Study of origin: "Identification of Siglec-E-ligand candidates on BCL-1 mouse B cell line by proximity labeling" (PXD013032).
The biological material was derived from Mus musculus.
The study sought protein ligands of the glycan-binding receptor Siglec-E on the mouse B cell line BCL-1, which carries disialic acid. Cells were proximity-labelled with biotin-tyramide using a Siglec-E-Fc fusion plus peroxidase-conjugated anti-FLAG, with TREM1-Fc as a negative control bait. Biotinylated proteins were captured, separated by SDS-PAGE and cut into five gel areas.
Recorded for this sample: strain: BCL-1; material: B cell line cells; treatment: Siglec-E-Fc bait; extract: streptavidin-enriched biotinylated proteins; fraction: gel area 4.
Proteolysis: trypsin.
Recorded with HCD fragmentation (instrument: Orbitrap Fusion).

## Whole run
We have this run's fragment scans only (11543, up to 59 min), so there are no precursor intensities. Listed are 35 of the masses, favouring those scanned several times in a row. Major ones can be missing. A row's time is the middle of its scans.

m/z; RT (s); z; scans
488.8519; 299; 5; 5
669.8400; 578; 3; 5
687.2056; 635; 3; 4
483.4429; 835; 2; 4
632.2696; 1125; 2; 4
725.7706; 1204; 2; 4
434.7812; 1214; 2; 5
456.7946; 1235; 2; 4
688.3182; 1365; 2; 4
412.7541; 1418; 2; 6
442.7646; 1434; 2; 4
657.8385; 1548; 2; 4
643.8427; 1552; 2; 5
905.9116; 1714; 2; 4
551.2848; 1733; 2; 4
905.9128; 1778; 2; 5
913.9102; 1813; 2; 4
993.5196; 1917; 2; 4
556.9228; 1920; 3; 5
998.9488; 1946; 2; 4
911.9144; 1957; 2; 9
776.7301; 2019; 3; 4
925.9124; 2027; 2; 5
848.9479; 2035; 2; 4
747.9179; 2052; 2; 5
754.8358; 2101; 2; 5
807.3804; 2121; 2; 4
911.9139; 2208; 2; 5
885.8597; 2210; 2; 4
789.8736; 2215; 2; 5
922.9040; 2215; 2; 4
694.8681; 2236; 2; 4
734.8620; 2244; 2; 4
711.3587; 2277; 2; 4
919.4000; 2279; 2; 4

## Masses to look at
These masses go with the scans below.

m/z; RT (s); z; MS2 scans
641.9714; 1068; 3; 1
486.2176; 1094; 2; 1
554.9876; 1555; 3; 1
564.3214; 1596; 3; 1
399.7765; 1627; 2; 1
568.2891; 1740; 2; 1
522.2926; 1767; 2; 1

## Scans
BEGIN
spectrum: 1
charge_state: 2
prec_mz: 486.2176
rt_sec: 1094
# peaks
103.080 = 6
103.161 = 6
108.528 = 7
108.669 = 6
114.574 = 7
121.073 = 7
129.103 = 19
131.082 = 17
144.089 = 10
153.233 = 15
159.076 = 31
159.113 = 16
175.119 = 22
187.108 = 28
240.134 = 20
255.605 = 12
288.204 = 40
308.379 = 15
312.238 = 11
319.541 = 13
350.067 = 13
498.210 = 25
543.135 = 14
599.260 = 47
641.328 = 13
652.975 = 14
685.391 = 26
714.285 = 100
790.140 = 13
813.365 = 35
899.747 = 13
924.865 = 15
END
Ranking:
#1 ASVDTYC(+57.02)R 0.98
Fragment annotation: y1 +R 175.119, y3 +YC(+57.02) 498.210, y4 +T 599.260, y5 +D 714.285, y6 +V 813.365, b2 +AS 159.076, b3-H2O 240.134, a2 131.082, SV-CO internal 159.113, SV internal 187.108

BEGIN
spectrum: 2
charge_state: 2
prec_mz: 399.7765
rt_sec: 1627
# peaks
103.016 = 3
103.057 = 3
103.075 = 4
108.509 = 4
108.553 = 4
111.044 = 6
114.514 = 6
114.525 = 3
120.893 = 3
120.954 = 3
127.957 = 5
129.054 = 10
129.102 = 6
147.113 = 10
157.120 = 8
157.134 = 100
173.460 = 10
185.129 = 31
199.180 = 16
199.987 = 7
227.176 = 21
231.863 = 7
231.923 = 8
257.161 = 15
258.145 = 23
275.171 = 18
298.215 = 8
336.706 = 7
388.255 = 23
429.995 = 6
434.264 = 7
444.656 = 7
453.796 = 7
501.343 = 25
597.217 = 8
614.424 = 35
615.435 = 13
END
Ranking:
#1 LALLLQK 0.50
#2 LAILLQK 0.50
Leucine and isoleucine cannot be told apart here.
Fragment annotation for the leading candidate: y1 +K 147.113, y2 +Q 275.171, y3 +L 388.255, y4 +L 501.343, y5 +L 614.424, b2 +LA 185.129, b3 +L 298.215, y1-H2O 129.102, y2-H2O 257.161, y2-NH3 258.145, a2 157.134, LL-CO internal 199.180, LL internal 227.176

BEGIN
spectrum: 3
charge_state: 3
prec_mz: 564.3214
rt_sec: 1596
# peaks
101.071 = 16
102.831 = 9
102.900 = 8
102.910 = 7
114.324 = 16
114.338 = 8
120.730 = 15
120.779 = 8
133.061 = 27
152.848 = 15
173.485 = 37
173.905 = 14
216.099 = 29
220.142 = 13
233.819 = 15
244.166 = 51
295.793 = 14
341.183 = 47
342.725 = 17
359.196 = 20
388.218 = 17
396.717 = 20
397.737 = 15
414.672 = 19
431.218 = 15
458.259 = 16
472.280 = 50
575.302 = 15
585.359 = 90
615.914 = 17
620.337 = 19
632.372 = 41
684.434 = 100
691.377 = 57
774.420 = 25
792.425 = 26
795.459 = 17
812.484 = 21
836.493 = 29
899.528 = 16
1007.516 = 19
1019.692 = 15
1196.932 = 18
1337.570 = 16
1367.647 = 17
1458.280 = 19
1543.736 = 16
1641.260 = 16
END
Ranking:
#1 TGGKYLATSQVLLS(+27.99)PK 0.90
Fragment annotation: y2 +PK 244.166, y3 +S(+27.99) 359.196, y4 +L 472.280, y5 +L 585.359, y6 +V 684.434, y6(2+) 342.725, y7 +Q 812.484, y8 +S 899.528, y15(2+) 795.459, b3 +TGG 216.099, b6 +KYL 620.337, b7 +A 691.377, b8 +T 792.425, b8(2+) 396.717, b10 +SQ 1007.516, y3-H2O 341.183, y7-H2O(2+) 397.737, b8-H2O 774.420, b9-H2O(2+) 431.218, imm(Q) 101.071

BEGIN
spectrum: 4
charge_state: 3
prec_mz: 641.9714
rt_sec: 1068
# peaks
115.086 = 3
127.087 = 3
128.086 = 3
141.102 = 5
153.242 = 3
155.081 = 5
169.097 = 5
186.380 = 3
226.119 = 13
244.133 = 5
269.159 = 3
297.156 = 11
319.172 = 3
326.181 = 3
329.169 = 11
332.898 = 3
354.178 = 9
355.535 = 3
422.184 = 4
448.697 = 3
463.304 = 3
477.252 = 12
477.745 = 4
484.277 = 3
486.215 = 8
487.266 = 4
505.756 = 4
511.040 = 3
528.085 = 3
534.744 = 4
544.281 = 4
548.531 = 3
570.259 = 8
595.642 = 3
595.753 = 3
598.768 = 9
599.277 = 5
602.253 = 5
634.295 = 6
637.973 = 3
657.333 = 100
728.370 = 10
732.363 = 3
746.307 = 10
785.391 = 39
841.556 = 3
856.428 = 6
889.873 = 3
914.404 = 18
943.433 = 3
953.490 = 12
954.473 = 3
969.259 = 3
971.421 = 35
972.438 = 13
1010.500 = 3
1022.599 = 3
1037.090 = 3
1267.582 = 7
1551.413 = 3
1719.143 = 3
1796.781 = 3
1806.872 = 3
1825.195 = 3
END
Ranking: unknown

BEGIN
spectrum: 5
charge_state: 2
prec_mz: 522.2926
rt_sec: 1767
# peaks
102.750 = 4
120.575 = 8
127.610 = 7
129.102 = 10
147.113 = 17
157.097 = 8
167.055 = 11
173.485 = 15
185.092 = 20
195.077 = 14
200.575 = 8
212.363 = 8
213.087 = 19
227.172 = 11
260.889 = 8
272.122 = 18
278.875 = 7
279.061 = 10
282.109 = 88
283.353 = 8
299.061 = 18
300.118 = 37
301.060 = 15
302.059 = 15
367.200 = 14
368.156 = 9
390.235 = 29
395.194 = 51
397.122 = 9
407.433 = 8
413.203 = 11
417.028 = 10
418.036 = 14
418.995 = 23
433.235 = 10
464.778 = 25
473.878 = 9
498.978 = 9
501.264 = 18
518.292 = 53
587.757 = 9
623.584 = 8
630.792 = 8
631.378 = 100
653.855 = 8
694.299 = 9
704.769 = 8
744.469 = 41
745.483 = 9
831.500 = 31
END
Ranking:
#1 (+27.99)-SPSLLQSGVK 0.85
Fragment annotation: y1 +K 147.113, y4 +SGV 390.235, y5 +Q 518.292, y6 +L 631.378, y7 +L 744.469, y8 +S 831.500, y9(2+) +P 464.778, b2 +(+27.99)-SP 213.087, b3 +S 300.118, b4 +L 413.203, y1-H2O 129.102, y5-NH3 501.264, b2-H2O 195.077, b3-H2O 282.109, b4-H2O 395.194, a2 185.092, a3 272.122, GV internal 157.097

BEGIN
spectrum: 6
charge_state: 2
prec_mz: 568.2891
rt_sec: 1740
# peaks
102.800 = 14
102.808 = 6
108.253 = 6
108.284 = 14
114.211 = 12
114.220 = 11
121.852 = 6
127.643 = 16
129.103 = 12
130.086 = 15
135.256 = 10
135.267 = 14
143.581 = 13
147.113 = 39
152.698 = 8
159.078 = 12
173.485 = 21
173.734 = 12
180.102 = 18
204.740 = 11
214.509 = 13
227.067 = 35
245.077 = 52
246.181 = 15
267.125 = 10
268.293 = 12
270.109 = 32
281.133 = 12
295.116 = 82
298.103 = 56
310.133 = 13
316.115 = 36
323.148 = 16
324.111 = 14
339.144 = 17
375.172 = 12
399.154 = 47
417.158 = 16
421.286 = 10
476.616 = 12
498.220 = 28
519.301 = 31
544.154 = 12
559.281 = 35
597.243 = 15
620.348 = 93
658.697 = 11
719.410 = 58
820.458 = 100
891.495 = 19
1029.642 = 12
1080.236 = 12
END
Ranking:
#1 (+27.99)-ESATVTC(+57.02)LVK 0.80
#2 ES(+27.99)ATVTC(+57.02)LVK 0.10
Localization is not certain.
Fragment annotation for the leading candidate: y1 +K 147.113, y2 +V 246.181, y4 +C(+57.02)L 519.301, y5 +T 620.348, y6 +V 719.410, y7 +T 820.458, y8 +A 891.495, b2 +(+27.99)-ES 245.077, b3 +A 316.115, b4 +T 417.158, y1-H2O 129.103, y1-NH3 130.086, b2-H2O 227.067, b3-H2O 298.103, b4-H2O 399.154, b5-H2O 498.220, p-H2O(2+) 559.281, SA internal 159.078, TC(+57.02)L internal 375.172

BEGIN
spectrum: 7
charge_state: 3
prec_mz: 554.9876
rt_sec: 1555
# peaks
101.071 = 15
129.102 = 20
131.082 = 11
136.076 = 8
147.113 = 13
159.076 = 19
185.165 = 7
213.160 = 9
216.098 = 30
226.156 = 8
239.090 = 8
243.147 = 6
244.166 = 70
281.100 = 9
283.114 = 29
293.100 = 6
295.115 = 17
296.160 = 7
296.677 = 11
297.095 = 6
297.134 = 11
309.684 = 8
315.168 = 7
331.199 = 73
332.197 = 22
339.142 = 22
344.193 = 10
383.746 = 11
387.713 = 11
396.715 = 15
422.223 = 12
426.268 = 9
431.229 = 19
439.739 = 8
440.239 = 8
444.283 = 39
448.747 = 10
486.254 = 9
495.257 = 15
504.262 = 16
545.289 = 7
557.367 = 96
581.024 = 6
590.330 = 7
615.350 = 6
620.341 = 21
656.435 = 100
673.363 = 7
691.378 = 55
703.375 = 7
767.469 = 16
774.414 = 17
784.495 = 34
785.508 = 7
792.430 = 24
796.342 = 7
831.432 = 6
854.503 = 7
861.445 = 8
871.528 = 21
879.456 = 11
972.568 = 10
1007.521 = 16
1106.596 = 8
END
Against scan 3, this peptide measures about 28.00 Da lighter. Recurring here: scan 3's b3, b6, b7, b8, b8(2+), b10 and y2. Shifted by that mass: scan 3's y3 to 331.199, y4 to 444.283, y5 to 557.367, y6 to 656.435, y7 to 784.495.
Ranking:
#1 TGGKYLATSQVLLSPK 0.99
Fragment annotation: y1 +K 147.113, y2 +P 244.166, y3 +S 331.199, y4 +L 444.283, y5 +L 557.367, y6 +V 656.435, y7 +Q 784.495, y8 +S 871.528, y9 +T 972.568, b2 +TG 159.076, b3 +G 216.098, b4 +K 344.193, b6 +YL 620.341, b7 +A 691.378, b8 +T 792.430, b8(2+) 396.715, b9 +S 879.456, b10 +Q 1007.521, b10(2+) 504.262, b11 +V 1106.596, y1-H2O 129.102, y2-H2O 226.156, y4-H2O 426.268, y7-NH3 767.469, y7-H2O(2+) 383.746, y8-NH3 854.503, b7-H2O 673.363, b8-H2O 774.414, b8-H2O(2+) 387.713, b9-H2O 861.445, b9-H2O(2+) 431.229, b10-H2O(2+) 495.257, b11-NH3(2+) 545.289, a2 131.082, VL-CO internal 185.165, VL internal 213.160, GGK internal 243.147, SQV internal 315.168, imm(Q) 101.071, imm(Y) 136.076

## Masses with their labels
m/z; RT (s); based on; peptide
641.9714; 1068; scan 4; unassigned
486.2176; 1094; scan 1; ASVDTYC(+57.02)R
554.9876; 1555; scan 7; TGGKYLATSQVLLSPK
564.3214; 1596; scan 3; TGGKYLATSQVLLS(+27.99)PK
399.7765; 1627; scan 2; LALLLQK (I or L uncertain)
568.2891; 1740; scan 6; (+27.99)-ESATVTC(+57.02)LVK (site uncertain)
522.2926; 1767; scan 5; (+27.99)-SPSLLQSGVK